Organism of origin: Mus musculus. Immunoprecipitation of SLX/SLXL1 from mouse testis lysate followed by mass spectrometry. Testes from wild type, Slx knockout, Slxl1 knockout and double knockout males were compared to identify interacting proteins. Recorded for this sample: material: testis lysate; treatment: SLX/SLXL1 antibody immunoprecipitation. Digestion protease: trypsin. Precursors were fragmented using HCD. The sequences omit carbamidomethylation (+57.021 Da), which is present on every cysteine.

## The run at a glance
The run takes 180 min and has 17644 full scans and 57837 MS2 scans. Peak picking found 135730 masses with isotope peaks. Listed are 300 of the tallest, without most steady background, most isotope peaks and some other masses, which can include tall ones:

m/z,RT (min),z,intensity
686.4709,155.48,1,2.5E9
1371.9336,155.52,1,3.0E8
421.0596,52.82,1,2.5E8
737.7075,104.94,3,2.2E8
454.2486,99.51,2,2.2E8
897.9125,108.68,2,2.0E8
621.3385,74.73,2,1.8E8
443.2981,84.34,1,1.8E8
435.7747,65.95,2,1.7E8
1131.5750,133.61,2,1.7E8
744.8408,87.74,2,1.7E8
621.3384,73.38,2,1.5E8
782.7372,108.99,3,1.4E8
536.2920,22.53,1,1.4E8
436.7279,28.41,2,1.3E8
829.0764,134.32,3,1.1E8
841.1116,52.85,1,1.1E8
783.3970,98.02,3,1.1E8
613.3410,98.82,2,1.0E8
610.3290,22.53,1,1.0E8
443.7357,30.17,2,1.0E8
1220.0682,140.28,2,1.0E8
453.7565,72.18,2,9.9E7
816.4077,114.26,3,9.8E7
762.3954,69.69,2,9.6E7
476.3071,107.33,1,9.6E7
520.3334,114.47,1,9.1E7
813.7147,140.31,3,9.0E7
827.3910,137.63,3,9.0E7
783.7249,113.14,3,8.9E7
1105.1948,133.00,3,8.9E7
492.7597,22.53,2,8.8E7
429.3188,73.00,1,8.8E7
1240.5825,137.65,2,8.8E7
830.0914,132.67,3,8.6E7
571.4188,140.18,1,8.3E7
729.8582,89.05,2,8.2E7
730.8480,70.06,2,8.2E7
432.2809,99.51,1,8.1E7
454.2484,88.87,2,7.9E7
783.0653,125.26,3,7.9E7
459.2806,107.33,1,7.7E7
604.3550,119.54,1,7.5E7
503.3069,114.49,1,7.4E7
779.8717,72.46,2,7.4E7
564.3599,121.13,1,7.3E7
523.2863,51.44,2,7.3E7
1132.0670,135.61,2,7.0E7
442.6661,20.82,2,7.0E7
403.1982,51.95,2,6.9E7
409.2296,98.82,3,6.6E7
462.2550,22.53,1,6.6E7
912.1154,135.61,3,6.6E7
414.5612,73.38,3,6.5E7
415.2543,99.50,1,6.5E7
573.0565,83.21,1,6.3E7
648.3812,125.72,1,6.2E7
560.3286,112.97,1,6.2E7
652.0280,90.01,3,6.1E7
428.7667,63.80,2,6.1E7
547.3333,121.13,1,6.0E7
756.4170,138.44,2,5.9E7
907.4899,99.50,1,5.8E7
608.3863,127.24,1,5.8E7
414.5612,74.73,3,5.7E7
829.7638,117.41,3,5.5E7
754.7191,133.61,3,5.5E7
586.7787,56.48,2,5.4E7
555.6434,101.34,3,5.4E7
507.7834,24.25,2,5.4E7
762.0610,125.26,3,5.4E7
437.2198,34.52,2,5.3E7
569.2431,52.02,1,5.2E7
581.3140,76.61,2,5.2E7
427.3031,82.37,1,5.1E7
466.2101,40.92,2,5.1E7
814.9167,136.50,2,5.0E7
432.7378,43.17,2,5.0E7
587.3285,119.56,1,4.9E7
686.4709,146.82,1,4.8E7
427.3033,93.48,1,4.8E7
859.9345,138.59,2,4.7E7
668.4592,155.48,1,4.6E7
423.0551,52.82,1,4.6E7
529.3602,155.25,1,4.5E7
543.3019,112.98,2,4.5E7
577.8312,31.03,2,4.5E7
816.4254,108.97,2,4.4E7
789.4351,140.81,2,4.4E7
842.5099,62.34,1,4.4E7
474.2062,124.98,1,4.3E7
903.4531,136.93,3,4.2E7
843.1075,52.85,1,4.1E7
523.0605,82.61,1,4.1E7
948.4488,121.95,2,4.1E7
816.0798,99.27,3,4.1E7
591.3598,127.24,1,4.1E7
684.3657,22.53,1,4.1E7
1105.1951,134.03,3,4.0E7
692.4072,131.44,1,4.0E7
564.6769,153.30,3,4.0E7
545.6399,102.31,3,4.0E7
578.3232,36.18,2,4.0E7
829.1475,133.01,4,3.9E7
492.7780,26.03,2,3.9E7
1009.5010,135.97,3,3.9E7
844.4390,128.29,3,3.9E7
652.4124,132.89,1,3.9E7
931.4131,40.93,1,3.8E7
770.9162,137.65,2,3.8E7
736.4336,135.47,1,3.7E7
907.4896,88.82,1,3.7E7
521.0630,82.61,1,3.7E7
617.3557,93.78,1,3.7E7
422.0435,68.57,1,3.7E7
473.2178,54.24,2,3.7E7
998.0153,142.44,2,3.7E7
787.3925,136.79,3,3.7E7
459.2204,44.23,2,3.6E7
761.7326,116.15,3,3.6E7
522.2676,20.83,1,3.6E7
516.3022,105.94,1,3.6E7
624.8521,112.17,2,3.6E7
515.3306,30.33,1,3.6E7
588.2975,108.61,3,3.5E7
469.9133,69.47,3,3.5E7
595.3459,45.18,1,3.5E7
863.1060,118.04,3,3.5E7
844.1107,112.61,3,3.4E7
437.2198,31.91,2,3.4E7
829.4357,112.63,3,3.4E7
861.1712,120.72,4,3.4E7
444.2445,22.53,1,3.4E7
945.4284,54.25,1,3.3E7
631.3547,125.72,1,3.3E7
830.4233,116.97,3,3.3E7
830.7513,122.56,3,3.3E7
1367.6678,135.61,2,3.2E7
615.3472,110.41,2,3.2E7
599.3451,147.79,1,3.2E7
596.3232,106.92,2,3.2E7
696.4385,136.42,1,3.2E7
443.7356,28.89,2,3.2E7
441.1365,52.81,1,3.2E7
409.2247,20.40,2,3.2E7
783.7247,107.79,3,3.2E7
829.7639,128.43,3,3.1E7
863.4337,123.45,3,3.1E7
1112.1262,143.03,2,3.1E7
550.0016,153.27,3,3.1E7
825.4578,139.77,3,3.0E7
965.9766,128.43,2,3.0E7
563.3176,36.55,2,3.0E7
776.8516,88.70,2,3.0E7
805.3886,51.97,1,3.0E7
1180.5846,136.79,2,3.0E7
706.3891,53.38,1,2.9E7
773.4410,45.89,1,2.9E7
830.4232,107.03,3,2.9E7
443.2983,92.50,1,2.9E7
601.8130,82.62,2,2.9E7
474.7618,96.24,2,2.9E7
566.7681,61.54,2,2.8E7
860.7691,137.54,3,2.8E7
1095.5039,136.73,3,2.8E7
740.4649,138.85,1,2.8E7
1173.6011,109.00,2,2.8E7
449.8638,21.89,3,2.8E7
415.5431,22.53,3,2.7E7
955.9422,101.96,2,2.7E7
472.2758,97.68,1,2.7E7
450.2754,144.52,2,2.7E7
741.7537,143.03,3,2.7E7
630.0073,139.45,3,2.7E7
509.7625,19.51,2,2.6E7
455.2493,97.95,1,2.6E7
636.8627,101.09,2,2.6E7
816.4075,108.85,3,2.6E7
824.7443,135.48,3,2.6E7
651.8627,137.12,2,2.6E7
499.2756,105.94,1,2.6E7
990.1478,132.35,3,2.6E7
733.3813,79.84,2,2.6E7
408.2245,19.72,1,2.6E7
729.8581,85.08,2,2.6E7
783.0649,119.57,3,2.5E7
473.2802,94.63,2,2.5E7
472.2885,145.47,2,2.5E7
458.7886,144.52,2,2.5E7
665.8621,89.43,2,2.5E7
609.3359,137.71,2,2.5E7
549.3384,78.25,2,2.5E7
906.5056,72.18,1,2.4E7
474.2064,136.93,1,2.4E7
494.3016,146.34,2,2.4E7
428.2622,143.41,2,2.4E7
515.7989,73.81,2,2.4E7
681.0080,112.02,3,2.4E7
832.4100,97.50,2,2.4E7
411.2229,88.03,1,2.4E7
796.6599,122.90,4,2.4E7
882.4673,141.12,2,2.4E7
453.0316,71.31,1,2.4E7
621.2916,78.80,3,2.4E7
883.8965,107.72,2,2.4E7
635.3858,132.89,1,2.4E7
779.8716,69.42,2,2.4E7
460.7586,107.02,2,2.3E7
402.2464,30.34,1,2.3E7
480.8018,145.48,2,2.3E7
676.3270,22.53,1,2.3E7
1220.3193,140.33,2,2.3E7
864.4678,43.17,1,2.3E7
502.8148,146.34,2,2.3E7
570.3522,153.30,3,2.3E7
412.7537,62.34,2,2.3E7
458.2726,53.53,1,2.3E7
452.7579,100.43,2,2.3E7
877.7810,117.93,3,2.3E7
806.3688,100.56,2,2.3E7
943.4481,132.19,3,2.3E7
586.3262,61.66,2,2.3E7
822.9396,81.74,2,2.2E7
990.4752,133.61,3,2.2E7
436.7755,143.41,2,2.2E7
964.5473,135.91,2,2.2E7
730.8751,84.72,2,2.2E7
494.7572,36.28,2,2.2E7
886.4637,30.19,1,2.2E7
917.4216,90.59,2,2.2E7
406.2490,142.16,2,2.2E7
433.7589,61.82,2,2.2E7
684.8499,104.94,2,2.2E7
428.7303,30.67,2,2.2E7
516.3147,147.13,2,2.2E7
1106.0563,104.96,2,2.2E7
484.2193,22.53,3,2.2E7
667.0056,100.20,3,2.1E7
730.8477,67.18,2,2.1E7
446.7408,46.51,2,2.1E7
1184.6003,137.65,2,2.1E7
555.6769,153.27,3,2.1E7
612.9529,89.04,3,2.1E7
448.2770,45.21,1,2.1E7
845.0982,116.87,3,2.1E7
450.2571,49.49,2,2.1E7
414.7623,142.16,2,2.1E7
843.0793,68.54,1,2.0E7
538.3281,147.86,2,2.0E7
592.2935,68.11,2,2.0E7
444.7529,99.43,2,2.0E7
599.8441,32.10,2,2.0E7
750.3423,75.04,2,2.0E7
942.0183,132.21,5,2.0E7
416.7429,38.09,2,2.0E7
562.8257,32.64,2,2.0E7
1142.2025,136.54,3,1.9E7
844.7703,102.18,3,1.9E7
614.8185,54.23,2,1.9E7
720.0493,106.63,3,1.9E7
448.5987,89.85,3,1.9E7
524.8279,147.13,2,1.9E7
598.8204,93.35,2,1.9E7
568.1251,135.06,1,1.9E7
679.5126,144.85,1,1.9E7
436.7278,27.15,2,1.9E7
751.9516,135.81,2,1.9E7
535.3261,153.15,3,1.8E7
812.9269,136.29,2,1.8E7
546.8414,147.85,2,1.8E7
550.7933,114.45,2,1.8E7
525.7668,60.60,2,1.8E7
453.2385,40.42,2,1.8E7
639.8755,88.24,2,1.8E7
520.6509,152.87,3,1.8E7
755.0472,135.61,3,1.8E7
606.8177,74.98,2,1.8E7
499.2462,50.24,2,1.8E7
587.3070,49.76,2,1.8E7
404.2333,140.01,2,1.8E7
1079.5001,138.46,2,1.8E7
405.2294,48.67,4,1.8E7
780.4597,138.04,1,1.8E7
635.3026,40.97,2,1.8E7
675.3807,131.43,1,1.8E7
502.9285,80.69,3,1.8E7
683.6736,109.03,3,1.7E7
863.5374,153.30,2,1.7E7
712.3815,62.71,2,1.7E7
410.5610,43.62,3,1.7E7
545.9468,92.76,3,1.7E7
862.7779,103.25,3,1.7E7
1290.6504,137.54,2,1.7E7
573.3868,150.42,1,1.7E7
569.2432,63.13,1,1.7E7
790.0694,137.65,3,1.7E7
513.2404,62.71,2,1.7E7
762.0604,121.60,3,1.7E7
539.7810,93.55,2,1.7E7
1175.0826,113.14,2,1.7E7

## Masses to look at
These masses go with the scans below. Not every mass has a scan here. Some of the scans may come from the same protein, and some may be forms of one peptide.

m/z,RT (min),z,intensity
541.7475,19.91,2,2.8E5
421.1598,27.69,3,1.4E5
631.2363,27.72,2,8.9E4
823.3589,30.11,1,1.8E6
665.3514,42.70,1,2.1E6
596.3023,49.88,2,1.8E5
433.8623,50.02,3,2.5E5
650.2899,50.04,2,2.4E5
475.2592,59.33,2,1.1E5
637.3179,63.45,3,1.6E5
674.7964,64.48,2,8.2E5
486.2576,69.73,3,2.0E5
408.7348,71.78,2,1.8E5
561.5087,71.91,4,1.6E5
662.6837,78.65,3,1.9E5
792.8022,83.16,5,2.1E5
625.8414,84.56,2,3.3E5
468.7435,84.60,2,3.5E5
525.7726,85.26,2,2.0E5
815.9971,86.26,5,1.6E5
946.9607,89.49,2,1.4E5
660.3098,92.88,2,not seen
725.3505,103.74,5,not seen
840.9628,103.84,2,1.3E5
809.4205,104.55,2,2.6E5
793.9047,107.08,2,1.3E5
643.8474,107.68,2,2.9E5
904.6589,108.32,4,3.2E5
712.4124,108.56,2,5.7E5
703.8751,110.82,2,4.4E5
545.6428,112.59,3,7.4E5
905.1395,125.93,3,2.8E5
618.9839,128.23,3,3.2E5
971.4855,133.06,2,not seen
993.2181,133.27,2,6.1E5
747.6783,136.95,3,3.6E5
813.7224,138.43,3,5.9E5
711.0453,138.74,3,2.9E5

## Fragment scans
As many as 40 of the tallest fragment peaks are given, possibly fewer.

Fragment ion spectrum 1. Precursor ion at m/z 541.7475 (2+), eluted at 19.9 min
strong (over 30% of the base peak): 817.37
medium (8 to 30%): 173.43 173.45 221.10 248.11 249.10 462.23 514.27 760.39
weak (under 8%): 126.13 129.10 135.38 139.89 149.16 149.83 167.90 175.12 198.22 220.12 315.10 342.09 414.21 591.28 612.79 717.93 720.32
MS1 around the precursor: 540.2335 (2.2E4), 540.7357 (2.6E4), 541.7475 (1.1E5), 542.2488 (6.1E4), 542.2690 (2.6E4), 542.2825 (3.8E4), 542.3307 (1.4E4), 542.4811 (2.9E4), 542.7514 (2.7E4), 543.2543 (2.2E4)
Fragment annotation:
y(1) 175.12
y(4) 462.23
y(5) 591.28
y(6) 720.32
y(7) 817.37
b(2)-H2O 248.11
b(2)-NH3 249.10
Top hit: QHPEEASER
How sure: 99%
From: Tight junction protein 1 (Tjp1, P39447)

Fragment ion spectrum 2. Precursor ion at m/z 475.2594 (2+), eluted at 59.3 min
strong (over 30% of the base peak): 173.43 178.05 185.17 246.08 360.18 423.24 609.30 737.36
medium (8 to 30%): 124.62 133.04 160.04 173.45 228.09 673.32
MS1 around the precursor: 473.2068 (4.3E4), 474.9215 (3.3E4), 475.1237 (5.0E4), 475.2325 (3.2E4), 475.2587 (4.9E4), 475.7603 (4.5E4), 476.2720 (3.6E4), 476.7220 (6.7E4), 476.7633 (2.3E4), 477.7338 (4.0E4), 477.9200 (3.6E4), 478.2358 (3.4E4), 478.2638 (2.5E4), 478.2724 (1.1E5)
Fragment annotation:
y(3) 423.24
y(5) 609.30
y(6) 737.36
y(6)-H2O 2+ 360.18
a(2) 185.17
Top hit: IVQADFTR
How sure: 90%
From: 17-beta-hydroxysteroid dehydrogenase type 3 (Hsd17b3, P70385)

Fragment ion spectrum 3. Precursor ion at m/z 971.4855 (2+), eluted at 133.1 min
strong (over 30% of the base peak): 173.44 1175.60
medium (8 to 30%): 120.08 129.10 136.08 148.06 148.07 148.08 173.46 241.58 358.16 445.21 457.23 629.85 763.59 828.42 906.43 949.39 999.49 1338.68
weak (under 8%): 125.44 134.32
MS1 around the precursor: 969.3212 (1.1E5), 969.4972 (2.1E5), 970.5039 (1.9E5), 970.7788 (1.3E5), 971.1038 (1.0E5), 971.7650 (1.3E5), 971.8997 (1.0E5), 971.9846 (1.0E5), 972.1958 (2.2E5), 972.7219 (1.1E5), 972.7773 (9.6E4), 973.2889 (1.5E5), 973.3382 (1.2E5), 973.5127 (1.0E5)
Fragment annotation:
y(11) 1175.60
y(12) 1338.68
b(3) 358.16
b(4) 457.23
y(1)-H2O 129.10
immonium F 120.08
immonium Y 136.08
Top hit: EVEVFYPDFGNIGTVQK
How sure: 90%
From: Tudor domain-containing protein 5 (Tdrd5, Q5VCS6)

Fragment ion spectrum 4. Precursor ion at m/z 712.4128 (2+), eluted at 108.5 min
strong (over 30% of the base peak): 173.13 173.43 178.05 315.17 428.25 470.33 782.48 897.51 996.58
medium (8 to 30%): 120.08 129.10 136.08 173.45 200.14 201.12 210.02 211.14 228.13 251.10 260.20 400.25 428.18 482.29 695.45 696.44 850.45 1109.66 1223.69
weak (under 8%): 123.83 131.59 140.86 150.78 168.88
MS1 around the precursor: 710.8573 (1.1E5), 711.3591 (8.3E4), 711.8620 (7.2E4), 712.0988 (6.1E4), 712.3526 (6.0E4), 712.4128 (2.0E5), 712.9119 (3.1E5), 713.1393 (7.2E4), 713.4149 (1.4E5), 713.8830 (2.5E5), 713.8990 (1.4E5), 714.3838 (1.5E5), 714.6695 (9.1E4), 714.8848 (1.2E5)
Fragment annotation:
y(2) 260.20
y(4) 470.33
y(6) 695.45
y(7) 782.48
y(8) 897.51
y(9) 996.58
y(10) 1109.66
y(11) 1223.69
b(2) 201.12
b(3) 315.17
b(4) 428.25
y(1)-H2O 129.10
a(2) 173.13
a(4) 400.25
LN-CO internal 200.14
PL internal 211.14
LN internal 228.13
DSPQ internal 428.18
Top hit: SLNLVDSPQPLLK
How sure: 99%
From: Phosphorylase b kinase regulatory subunit alpha, liver isoform (Phka2, Q8BWJ3)

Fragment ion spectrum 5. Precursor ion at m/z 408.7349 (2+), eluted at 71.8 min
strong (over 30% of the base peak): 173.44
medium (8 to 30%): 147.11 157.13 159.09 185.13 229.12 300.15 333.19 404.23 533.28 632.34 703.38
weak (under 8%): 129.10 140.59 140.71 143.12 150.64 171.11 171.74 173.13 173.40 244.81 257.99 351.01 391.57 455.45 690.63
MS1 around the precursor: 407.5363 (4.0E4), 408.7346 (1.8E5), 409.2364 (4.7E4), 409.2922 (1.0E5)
Fragment annotation:
y(1) 147.11
y(2) 333.19
y(3) 404.23
y(4) 533.28
y(5) 632.34
y(6) 703.38
b(2) 185.13
y(1)-H2O 129.10
a(2) 157.13
AVE internal 300.15
immonium W 159.09
Top hit: LAVEAWK
How sure: 99%
From: Coiled-coil domain-containing protein 112 (Ccdc112, A0AUP1)

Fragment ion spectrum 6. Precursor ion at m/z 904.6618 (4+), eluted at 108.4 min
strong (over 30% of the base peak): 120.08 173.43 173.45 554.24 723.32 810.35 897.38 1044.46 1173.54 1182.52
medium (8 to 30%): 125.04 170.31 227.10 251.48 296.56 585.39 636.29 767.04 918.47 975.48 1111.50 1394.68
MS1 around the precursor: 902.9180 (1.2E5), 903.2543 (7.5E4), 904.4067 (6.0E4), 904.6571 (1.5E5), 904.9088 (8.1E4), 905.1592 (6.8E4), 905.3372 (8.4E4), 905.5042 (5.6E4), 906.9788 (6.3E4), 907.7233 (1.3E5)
Fragment annotation: no assignments
Top hit: no reliable match
Seems to contain ions of: KSDGVFSDTSSAIVPSTHMPDANPEFSSGEMQMK (4+), giving y(6) 723.32, y(7) 810.35, y(8) 897.38, b(12) 1182.52, b(14) 1394.68

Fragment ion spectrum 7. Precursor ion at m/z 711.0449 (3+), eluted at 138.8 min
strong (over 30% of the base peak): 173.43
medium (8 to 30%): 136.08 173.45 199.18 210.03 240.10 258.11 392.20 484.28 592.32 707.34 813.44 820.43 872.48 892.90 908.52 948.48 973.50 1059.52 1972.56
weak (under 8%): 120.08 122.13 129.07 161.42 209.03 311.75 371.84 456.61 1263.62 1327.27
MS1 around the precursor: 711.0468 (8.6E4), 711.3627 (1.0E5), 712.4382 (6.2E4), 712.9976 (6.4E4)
Fragment annotation:
y(3) 392.20
y(5) 592.32
y(6) 707.34
y(7) 820.43
y(8) 948.48
b(4) 484.28
b(7) 813.44
y(9)-NH3 1059.52
b(8)-H2O 908.52
a(2) 199.18
Top hit: LLQELDTLQQQLDSLNMK selected as M+1
How sure: 90%
From: Intraflagellar transport protein 74 homolog (Ift74, Q8BKE9)

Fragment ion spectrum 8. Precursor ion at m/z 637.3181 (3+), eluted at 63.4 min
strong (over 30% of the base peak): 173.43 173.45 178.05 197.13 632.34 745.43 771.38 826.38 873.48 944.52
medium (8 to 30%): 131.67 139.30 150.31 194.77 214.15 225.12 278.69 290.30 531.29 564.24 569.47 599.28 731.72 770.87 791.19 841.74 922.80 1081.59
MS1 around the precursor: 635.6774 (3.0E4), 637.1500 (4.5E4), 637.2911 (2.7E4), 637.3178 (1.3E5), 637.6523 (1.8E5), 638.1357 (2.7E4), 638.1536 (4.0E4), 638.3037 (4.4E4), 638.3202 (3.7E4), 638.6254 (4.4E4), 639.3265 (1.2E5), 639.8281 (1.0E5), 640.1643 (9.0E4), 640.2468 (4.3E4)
Fragment annotation:
y(4) 531.29
y(5) 632.34
y(6) 745.43
y(7) 873.48
y(8) 944.52
y(9) 1081.59
y(13) 2+ 770.87
b(5) 599.28
y(14)-NH3 2+ 826.38
b(2)-NH3 225.12
a(2) 214.15
Top hit: QLQDNETHAQLTNLER
How sure: 99%
From: Intraflagellar transport protein 74 homolog (Ift74, Q8BKE9)

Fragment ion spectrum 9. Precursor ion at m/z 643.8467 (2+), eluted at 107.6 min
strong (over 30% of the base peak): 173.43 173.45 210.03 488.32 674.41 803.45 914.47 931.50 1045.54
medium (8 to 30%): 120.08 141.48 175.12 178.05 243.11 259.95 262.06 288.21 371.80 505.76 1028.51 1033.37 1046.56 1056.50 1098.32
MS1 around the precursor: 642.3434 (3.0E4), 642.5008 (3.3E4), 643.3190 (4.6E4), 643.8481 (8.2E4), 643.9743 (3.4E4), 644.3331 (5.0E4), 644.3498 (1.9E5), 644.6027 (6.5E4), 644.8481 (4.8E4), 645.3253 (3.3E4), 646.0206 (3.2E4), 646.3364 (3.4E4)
Fragment annotation:
y(1) 175.12
y(2) 288.21
y(4) 488.32
y(5) 674.41
y(6) 803.45
y(7) 931.50
y(8) 1045.54
y(7)-NH3 914.47
y(8)-NH3 1028.51
NQ internal 243.11
Top hit: AGLNQEWSLIR
How sure: 99%
From: Phosphorylase b kinase regulatory subunit alpha, liver isoform (Phka2, Q8BWJ3)

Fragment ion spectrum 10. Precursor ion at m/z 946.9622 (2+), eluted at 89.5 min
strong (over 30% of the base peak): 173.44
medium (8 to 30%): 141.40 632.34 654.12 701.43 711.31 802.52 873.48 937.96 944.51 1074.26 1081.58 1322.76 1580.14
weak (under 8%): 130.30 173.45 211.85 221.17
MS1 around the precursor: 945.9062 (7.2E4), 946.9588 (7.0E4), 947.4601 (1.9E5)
Against scan 8, this peptide measures about 17.02 Da lighter. Recurring here: that scan's y(5), y(7), y(8) and y(9).
Fragment annotation:
y(5) 632.34
y(7) 873.48
y(8) 944.51
y(9) 1081.58
p-H2O 2+ 937.96
Top hit: [Gln->pyro-Glu]-QLQDNETHAQLTNLER
How sure: 90%
From: Intraflagellar transport protein 74 homolog (Ift74, Q8BKE9)

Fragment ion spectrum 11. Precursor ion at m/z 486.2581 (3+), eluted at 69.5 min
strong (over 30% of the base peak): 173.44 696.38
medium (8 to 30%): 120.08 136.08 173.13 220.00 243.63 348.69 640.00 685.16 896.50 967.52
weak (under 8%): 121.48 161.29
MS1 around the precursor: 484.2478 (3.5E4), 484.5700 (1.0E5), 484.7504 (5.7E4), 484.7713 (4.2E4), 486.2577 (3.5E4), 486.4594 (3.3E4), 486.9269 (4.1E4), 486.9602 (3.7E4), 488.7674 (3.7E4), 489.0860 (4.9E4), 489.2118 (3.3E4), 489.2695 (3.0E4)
Fragment annotation:
y(4) 2+ 243.63
y(6) 696.38
y(6) 2+ 348.69
y(8) 896.50
y(9) 967.52
a(2) 173.13
Top hit: LSSAMASIPLHSSR
How sure: 90%
From: Coiled-coil domain-containing protein 171 (Ccdc171, E9Q1U1)

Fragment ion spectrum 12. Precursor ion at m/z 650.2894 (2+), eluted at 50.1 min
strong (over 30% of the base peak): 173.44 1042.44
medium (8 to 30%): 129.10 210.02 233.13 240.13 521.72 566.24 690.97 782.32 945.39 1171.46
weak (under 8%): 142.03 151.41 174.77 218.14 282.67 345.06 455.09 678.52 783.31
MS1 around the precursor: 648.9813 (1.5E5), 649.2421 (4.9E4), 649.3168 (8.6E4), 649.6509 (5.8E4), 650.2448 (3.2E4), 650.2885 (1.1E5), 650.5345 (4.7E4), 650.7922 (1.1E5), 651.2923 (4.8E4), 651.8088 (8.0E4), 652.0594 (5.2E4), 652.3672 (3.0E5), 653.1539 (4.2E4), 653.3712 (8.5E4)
Fragment annotation:
y(4) 566.24
y(6) 782.32
y(7) 945.39
y(8) 1042.44
y(8) 2+ 521.72
b(2)-H2O 240.13
Top hit: KEPYSEEMMR
How sure: 99%
From: Tight junction protein 1 (Tjp1, P39447)

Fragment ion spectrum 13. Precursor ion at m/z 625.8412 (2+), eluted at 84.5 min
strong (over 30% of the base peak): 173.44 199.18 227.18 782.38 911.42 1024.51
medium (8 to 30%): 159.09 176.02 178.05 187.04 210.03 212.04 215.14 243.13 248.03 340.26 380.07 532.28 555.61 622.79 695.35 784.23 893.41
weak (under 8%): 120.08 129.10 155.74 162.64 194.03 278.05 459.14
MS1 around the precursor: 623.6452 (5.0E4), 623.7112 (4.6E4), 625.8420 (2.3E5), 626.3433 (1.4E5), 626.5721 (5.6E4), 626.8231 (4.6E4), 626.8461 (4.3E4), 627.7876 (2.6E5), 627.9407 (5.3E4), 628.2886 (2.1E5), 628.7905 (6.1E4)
Fragment annotation:
y(4) 532.28
y(5) 695.35
y(6) 782.38
y(7) 911.42
y(8) 1024.51
b(2) 227.18
b(3) 340.26
y(7)-H2O 893.41
a(2) 199.18
LE-CO internal 215.14
LE internal 243.13
Top hit: LLLESYTQQR
How sure: 99%
From: Coiled-coil domain-containing protein 112 (Ccdc112, A0AUP1)

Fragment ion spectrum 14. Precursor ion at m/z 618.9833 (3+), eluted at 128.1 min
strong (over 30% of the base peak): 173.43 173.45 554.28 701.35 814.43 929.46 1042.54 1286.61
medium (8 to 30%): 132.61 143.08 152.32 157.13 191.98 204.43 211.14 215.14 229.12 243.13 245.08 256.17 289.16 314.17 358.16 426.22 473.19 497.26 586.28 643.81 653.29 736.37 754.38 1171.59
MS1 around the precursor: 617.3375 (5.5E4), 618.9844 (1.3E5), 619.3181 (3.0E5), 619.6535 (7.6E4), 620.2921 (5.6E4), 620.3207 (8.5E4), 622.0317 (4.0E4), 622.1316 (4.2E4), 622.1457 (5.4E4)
Fragment annotation:
y(3) 289.16
y(4) 426.22
y(5) 497.26
y(6) 554.28
y(7) 701.35
y(8) 814.43
y(9) 929.46
y(10) 1042.54
y(11) 1171.59
y(12) 1286.61
y(12) 2+ 643.81
b(2) 143.08
b(3) 256.17
LE-CO internal 215.14
ID internal 229.12
LE internal 243.13
DE internal 245.08
ALE internal 314.17
IDE internal 358.16
DELD internal 473.19
Top hit: AALEAIDELDLFGAHGGR
How sure: 99%
From: Phosphorylase b kinase regulatory subunit alpha, liver isoform (Phka2, Q8BWJ3)

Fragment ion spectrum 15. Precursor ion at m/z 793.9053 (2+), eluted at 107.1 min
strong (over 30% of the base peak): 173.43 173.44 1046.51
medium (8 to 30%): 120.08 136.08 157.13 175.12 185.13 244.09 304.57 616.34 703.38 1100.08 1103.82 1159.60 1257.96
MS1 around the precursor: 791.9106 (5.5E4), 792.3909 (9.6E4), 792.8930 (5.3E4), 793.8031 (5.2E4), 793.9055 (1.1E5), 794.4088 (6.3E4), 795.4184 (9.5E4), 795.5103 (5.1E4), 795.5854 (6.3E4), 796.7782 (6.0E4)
Fragment annotation:
y(1) 175.12
y(5) 616.34
y(6) 703.38
y(9) 1046.51
y(10) 1159.60
b(2) 185.13
a(2) 157.13
Top hit: AIDQLDDLSLQEAR
How sure: 90%
From: Homeodomain-interacting protein kinase 4 (Hipk4, Q3V016)

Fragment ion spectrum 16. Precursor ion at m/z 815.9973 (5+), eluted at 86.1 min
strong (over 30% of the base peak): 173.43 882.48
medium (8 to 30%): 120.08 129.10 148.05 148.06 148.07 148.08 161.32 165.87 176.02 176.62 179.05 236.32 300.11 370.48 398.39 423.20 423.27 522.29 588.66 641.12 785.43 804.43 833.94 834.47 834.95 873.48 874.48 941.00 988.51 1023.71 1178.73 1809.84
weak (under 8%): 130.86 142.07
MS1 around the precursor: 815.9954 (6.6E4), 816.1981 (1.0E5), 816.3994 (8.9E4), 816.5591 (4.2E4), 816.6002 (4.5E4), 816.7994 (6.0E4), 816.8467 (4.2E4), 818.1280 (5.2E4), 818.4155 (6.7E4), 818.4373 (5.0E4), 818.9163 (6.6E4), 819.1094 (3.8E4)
Fragment annotation:
y(7) 874.48
y(14) 2+ 785.43
y(15) 2+ 833.94
y(16) 2+ 882.48
y(16) 3+ 588.66
y(18) 2+ 988.51
y(16)-H2O 2+ 873.48
immonium F 120.08
Top hit: GAQGEGNSVSLDFQNSYMSKPDPPPSQSKPATFRPPTR
How sure: 60%
Lower-ranked matches: other (40%)
From: Tight junction protein 1 (Tjp1, P39447), if the peptide is right

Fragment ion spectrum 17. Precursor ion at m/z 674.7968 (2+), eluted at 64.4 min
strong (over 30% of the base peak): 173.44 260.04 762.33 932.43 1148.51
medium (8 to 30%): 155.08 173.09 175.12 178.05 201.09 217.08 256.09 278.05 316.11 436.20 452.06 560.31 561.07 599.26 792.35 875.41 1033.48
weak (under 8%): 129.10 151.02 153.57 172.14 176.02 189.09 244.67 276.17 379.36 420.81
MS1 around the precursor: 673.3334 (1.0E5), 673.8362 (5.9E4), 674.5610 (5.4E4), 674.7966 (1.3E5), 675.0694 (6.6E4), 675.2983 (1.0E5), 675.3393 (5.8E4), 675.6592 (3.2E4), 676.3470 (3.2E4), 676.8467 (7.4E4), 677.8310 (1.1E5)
Fragment annotation:
y(1) 175.12
y(2) 276.17
y(3) 436.20
y(4) 599.26
y(5) 762.33
y(6) 875.41
y(7) 932.43
y(8) 1033.48
y(9) 1148.51
b(2) 201.09
b(3) 316.11
a(2) 173.09
DT-CO internal 189.09
DT internal 217.08
Top hit: AEDTGIYYCTR
How sure: 99%
From: Immunoglobulin heavy variable 6-6 (Ighv6-6, A0A075B5T3)

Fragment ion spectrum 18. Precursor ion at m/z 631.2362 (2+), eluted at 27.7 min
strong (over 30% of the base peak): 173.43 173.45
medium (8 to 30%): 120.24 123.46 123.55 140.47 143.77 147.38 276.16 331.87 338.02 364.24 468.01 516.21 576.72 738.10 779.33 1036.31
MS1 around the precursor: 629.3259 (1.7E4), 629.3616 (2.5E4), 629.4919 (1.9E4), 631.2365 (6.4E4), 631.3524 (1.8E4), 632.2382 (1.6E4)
Fragment annotation:
y(2) 276.16
y(6) 779.33
y(8) 2+ 516.21
Top hit: DDHDEVDCEK
How sure: 90%
From: Phosphorylase b kinase regulatory subunit alpha, liver isoform (Phka2, Q8BWJ3)

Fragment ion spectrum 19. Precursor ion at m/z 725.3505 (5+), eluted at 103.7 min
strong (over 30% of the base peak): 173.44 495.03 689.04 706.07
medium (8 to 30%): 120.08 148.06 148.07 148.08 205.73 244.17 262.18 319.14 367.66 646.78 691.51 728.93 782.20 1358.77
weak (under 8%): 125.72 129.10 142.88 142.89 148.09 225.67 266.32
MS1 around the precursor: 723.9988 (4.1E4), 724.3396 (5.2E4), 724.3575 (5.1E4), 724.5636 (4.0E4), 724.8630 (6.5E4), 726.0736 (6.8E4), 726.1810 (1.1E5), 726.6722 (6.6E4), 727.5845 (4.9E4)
Fragment annotation: no assignments
Top hit: unknown

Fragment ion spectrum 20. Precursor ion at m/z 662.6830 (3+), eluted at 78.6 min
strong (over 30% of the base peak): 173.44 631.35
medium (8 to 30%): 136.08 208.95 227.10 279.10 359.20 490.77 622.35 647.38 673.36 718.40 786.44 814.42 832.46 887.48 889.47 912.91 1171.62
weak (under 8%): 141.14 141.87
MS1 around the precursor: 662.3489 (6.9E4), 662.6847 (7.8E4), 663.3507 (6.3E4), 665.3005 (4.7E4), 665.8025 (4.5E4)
Fragment annotation:
y(7) 647.38
y(8) 718.40
y(9) 832.46
y(12) 1171.62
b(8) 814.42
Top hit: GDKTNQGIPELNASSVGVAK selected as M+1
How sure: 60%
Lower-ranked matches: other (40%)
From: Phosphorylase b kinase regulatory subunit alpha, liver isoform (Phka2, Q8BWJ3), if the peptide is right

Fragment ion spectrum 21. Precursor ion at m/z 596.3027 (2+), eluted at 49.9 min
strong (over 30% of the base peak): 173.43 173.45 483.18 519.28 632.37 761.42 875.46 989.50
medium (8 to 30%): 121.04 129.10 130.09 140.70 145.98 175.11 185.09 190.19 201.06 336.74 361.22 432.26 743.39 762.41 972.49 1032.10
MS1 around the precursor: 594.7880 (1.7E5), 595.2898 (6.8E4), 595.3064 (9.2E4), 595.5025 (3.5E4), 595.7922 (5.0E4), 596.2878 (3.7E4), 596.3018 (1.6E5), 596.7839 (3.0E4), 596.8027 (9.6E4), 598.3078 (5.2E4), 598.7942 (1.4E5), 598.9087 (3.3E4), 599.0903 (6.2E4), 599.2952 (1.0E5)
Fragment annotation:
y(3) 361.22
y(4) 432.26
y(5) 519.28
y(6) 632.37
y(7) 761.42
y(8) 875.46
y(9) 989.50
y(9)-NH3 972.49
b(2)-H2O 185.09
a(2) 175.11
Top hit: TTNNELSAVSR
How sure: 99%
From: Coiled-coil domain-containing protein 112 (Ccdc112, A0AUP1)

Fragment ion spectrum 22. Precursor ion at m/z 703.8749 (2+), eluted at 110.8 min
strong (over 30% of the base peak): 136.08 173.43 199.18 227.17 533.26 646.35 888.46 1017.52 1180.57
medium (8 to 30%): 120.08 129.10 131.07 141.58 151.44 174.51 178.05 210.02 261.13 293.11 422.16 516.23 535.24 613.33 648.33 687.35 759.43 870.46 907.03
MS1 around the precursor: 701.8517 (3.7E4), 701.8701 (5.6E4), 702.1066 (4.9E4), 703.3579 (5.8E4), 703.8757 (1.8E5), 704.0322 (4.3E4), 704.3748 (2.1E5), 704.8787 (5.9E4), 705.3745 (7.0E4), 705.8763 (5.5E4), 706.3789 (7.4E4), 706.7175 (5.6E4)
Fragment annotation:
y(4) 533.26
y(5) 646.35
y(6) 759.43
y(7) 888.46
y(8) 1017.52
y(9) 1180.57
b(2) 227.17
b(5) 648.33
y(1)-H2O 129.10
y(4)-NH3 516.23
y(7)-H2O 870.46
a(2) 199.18
YEE internal 422.16
IYEE internal 535.24
immonium Y 136.08
Top hit: LIYEELIQEEK
How sure: 99%
From: Coiled-coil domain-containing protein 112 (Ccdc112, A0AUP1)

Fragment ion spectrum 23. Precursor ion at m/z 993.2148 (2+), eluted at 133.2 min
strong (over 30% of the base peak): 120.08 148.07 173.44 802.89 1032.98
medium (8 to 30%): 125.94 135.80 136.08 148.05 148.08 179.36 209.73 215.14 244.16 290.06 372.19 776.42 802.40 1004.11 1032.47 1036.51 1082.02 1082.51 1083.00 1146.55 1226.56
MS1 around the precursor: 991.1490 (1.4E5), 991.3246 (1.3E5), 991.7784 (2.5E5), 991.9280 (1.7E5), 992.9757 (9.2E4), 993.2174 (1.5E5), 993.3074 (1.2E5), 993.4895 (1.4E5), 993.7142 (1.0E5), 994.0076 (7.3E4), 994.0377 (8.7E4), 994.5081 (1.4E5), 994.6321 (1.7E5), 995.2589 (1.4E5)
Fragment annotation: no assignments
Top hit: none found

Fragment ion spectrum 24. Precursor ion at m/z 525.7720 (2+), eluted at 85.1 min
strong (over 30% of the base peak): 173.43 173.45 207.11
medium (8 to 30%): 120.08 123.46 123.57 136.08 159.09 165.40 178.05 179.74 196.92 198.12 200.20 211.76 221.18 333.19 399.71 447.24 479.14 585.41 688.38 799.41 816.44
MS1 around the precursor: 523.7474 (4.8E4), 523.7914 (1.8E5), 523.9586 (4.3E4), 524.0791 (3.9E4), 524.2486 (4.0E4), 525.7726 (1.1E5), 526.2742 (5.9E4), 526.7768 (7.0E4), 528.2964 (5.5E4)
Fragment annotation:
y(2) 333.19
y(3) 447.24
y(5) 688.38
y(6) 816.44
y(6)-NH3 799.41
a(2) 207.11
immonium F 120.08
immonium W 159.09
Top hit: SFQLQNWK
How sure: 98%
From: a variant or close relative of Coiled-coil domain-containing protein 112 (Ccdc112, A0AUP1)

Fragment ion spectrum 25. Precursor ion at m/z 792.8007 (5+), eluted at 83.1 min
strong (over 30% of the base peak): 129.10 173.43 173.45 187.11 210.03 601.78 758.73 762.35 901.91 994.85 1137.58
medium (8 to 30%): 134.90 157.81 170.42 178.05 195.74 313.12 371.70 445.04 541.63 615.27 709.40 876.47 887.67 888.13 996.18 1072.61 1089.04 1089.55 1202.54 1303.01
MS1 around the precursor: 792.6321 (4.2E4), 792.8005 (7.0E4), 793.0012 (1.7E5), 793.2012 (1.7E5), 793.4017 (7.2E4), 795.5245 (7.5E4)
Fragment annotation:
y(5) 615.27
y(6) 762.35
y(10) 1202.54
y(10) 2+ 601.78
y(21) 2+ 1089.04
y(22) 2+ 1137.58
y(22) 3+ 758.73
y(29) 3+ 994.85
y(1)-H2O 129.10
a(2) 187.11
Top hit: DVNDTASFKPPEVASKPPGASLAGPKPVPQSQFSEHDK
How sure: 60%
Lower-ranked matches: other (40%)
From: Tight junction protein 1 (Tjp1, P39447), if the peptide is right

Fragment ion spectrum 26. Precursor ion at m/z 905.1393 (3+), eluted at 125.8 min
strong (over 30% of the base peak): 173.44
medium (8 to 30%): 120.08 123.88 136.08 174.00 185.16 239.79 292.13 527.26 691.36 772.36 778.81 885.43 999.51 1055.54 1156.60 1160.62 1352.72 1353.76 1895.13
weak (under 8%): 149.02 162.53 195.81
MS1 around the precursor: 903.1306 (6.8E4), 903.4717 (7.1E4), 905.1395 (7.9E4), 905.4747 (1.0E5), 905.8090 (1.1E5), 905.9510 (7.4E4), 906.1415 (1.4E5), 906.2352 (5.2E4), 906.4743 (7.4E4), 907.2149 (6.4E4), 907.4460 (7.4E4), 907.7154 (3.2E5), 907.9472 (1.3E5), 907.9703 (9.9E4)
Fragment annotation:
y(4) 527.26
y(7) 772.36
y(8) 885.43
y(10) 1055.54
y(11) 1156.60
y(13) 1352.72
a(2) 185.16
immonium Y 136.08
Top hit: LVQQTILCYQNPVTGLLSASHDQK
How sure: 90%
From: Phosphorylase b kinase regulatory subunit alpha, liver isoform (Phka2, Q8BWJ3)

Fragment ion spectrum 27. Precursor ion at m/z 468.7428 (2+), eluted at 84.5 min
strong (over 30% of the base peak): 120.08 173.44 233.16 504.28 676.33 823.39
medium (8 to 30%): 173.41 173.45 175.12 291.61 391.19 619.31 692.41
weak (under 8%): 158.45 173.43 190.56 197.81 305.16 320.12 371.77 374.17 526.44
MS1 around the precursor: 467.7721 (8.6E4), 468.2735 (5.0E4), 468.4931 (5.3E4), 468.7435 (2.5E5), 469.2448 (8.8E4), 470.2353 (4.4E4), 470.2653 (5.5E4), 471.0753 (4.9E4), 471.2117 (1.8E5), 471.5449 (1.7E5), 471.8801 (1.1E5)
Fragment annotation:
y(1) 175.12
y(3) 391.19
y(4) 504.28
y(5) 619.31
y(6) 676.33
y(7) 823.39
y(3)-NH3 374.17
a(2) 233.16
FGD internal 320.12
immonium F 120.08
Top hit: LFGDITDR
How sure: 99%
From: Phosphorylase b kinase regulatory subunit alpha, liver isoform (Phka2, Q8BWJ3)

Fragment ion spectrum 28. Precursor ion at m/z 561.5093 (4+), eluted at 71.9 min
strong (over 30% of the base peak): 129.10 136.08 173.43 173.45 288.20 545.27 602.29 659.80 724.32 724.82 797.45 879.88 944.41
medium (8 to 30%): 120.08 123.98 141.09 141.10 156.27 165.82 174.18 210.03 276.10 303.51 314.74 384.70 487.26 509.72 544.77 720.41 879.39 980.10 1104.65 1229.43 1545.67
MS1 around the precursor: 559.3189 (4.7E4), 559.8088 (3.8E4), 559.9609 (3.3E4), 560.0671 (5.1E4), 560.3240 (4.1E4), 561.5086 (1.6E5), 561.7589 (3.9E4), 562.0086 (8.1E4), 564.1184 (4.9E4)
Fragment annotation:
y(2) 288.20
y(8) 2+ 487.26
y(9) 2+ 544.77
y(10) 2+ 602.29
y(11) 2+ 659.80
y(12) 2+ 724.32
y(14) 2+ 879.39
immonium F 120.08
immonium Y 136.08
y(12) 2+ M+1 724.82
y(14) 2+ M+1 879.88
Top hit: LDKEFYEDDDRAEAEEIR
How sure: 90%
From: Leucine-rich repeat-containing protein 23 (Lrrc23, O35125)

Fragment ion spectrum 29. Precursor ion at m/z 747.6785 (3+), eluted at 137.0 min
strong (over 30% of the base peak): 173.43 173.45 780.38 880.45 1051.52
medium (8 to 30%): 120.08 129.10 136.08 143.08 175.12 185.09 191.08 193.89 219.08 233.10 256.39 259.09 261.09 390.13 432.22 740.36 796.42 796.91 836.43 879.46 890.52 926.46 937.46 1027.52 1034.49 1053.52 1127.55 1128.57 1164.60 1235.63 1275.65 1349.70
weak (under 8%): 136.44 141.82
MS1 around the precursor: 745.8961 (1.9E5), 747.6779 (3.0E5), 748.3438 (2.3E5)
Fragment annotation:
y(1) 175.12
y(3) 432.22
y(6) 836.43
y(7) 937.46
y(8) 1051.52
y(9) 1164.60
y(10) 1235.63
y(11) 1349.70
y(13) 2+ 796.42
b(2) 261.09
y(8)-NH3 1034.49
a(2) 233.10
MEE internal 390.13
immonium F 120.08
Top hit: EMMEEIENAINTFKEEQR
How sure: 98%
From: Coiled-coil domain-containing protein 112 (Ccdc112, A0AUP1)

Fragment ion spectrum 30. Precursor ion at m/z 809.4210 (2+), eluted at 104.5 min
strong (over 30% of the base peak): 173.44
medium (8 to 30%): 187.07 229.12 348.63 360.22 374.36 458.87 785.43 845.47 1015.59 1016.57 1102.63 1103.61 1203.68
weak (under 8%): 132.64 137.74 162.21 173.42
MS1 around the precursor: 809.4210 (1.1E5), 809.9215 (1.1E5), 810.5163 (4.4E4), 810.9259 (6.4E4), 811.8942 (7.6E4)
Fragment annotation:
y(3) 360.22
y(8) 845.47
y(10) 1015.59
y(11) 1102.63
y(12) 1203.68
b(2) 187.07
Top hit: GEVETSGIGDSILNVK
How sure: 90%
From: Zinc finger CCCH domain-containing protein 11A (Zc3h11a, Q6NZF1)

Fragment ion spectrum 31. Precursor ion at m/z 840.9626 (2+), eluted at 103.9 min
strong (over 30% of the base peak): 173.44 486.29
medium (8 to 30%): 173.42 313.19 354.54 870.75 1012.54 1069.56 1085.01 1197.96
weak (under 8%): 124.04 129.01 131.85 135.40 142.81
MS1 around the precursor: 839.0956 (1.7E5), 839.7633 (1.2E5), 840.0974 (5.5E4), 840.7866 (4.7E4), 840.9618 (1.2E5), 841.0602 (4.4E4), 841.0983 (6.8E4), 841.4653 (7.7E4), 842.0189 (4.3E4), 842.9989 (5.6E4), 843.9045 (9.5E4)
Fragment annotation:
y(4) 486.29
y(10) 1012.54
y(11) 1069.56
IAQ internal 313.19
Top hit: SVIAQIGPGGTVDPELK
How sure: 60%
Lower-ranked matches: other (40%)
From: Tudor domain-containing protein 5 (Tdrd5, Q5VCS6), if the peptide is right

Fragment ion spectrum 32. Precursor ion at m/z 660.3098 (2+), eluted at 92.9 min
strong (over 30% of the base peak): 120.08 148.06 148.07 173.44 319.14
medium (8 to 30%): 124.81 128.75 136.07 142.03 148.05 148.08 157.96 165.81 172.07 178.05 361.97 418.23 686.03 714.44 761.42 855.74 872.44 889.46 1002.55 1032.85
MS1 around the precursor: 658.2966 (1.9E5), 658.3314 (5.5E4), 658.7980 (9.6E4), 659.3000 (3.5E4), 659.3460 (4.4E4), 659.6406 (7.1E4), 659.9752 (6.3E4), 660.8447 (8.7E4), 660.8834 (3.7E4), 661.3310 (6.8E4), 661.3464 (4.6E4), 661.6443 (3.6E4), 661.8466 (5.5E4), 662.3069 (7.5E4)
Fragment annotation: no assignments
Top hit: no peptide assigned

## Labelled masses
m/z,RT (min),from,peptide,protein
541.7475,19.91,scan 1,QHPEEASER,Tjp1
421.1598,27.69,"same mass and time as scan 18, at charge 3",DDHDEVDCEK,Phka2
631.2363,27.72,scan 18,DDHDEVDCEK,Phka2
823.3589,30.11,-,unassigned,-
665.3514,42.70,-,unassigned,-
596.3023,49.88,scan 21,TTNNELSAVSR,Ccdc112
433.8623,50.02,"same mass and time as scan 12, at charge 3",KEPYSEEMMR,Tjp1
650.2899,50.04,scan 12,KEPYSEEMMR,Tjp1
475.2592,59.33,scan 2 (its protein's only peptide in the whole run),IVQADFTR,Hsd17b3 (rests on one peptide)
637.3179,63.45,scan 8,QLQDNETHAQLTNLER,Ift74
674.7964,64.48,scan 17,AEDTGIYYCTR,Ighv6-6
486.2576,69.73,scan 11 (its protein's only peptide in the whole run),LSSAMASIPLHSSR,Ccdc171 (rests on one peptide)
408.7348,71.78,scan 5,LAVEAWK,Ccdc112
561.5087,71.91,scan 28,LDKEFYEDDDRAEAEEIR,Lrrc23
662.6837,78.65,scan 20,GDKTNQGIPELNASSVGVAK selected as M+1 (uncertain),"Phka2, if the peptide is right"
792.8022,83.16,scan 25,DVNDTASFKPPEVASKPPGASLAGPKPVPQSQFSEHDK (uncertain),"Tjp1, if the peptide is right"
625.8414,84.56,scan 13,LLLESYTQQR,Ccdc112
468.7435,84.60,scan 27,LFGDITDR,Phka2
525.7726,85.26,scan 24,SFQLQNWK,a variant or close relative of Ccdc112
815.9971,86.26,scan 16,GAQGEGNSVSLDFQNSYMSKPDPPPSQSKPATFRPPTR (uncertain),"Tjp1, if the peptide is right"
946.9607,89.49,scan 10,[Gln->pyro-Glu]-QLQDNETHAQLTNLER,Ift74
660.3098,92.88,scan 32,unassigned,-
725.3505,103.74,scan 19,unassigned,-
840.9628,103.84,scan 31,SVIAQIGPGGTVDPELK (uncertain),"Tdrd5, if the peptide is right"
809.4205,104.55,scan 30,GEVETSGIGDSILNVK,Zc3h11a
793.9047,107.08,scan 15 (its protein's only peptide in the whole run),AIDQLDDLSLQEAR,Hipk4 (rests on one peptide)
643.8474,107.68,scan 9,AGLNQEWSLIR,Phka2
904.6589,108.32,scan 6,unassigned,-
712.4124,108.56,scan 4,SLNLVDSPQPLLK,Phka2
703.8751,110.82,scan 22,LIYEELIQEEK,Ccdc112
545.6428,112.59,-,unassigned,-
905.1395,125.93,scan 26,LVQQTILCYQNPVTGLLSASHDQK,Phka2
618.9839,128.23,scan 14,AALEAIDELDLFGAHGGR,Phka2
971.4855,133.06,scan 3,EVEVFYPDFGNIGTVQK,Tdrd5
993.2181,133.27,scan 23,unassigned,-
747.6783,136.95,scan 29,EMMEEIENAINTFKEEQR,Ccdc112
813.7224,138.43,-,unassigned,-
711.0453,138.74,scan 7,LLQELDTLQQQLDSLNMK selected as M+1,Ift74

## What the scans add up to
- Scans 1 and 12: 2 peptides of Tight junction protein 1 (Tjp1, P39447). These scans cover residues 1005-1014 and 1117-1125 of its 1745 residues. Scans 16 and 25 may belong here too.
- Scans 4, 9, 14, 18, 26 and 27: 6 peptides of Phosphorylase b kinase regulatory subunit alpha, liver isoform (Phka2, Q8BWJ3). These scans cover residues 17-40, 207-224, 627-634, 729-741, 753-762 and 814-824 of its 1235 residues. Scan 20 may belong here too.
- Scans 5, 13, 21, 22, 24 and 29: 6 peptides of Coiled-coil domain-containing protein 112 (Ccdc112, A0AUP1) or of its close relatives.
- Scans 7, 8 and 10: 2 peptides of Intraflagellar transport protein 74 homolog (Ift74, Q8BKE9). These scans cover residues 240-257 and 532-547 of its 600 residues.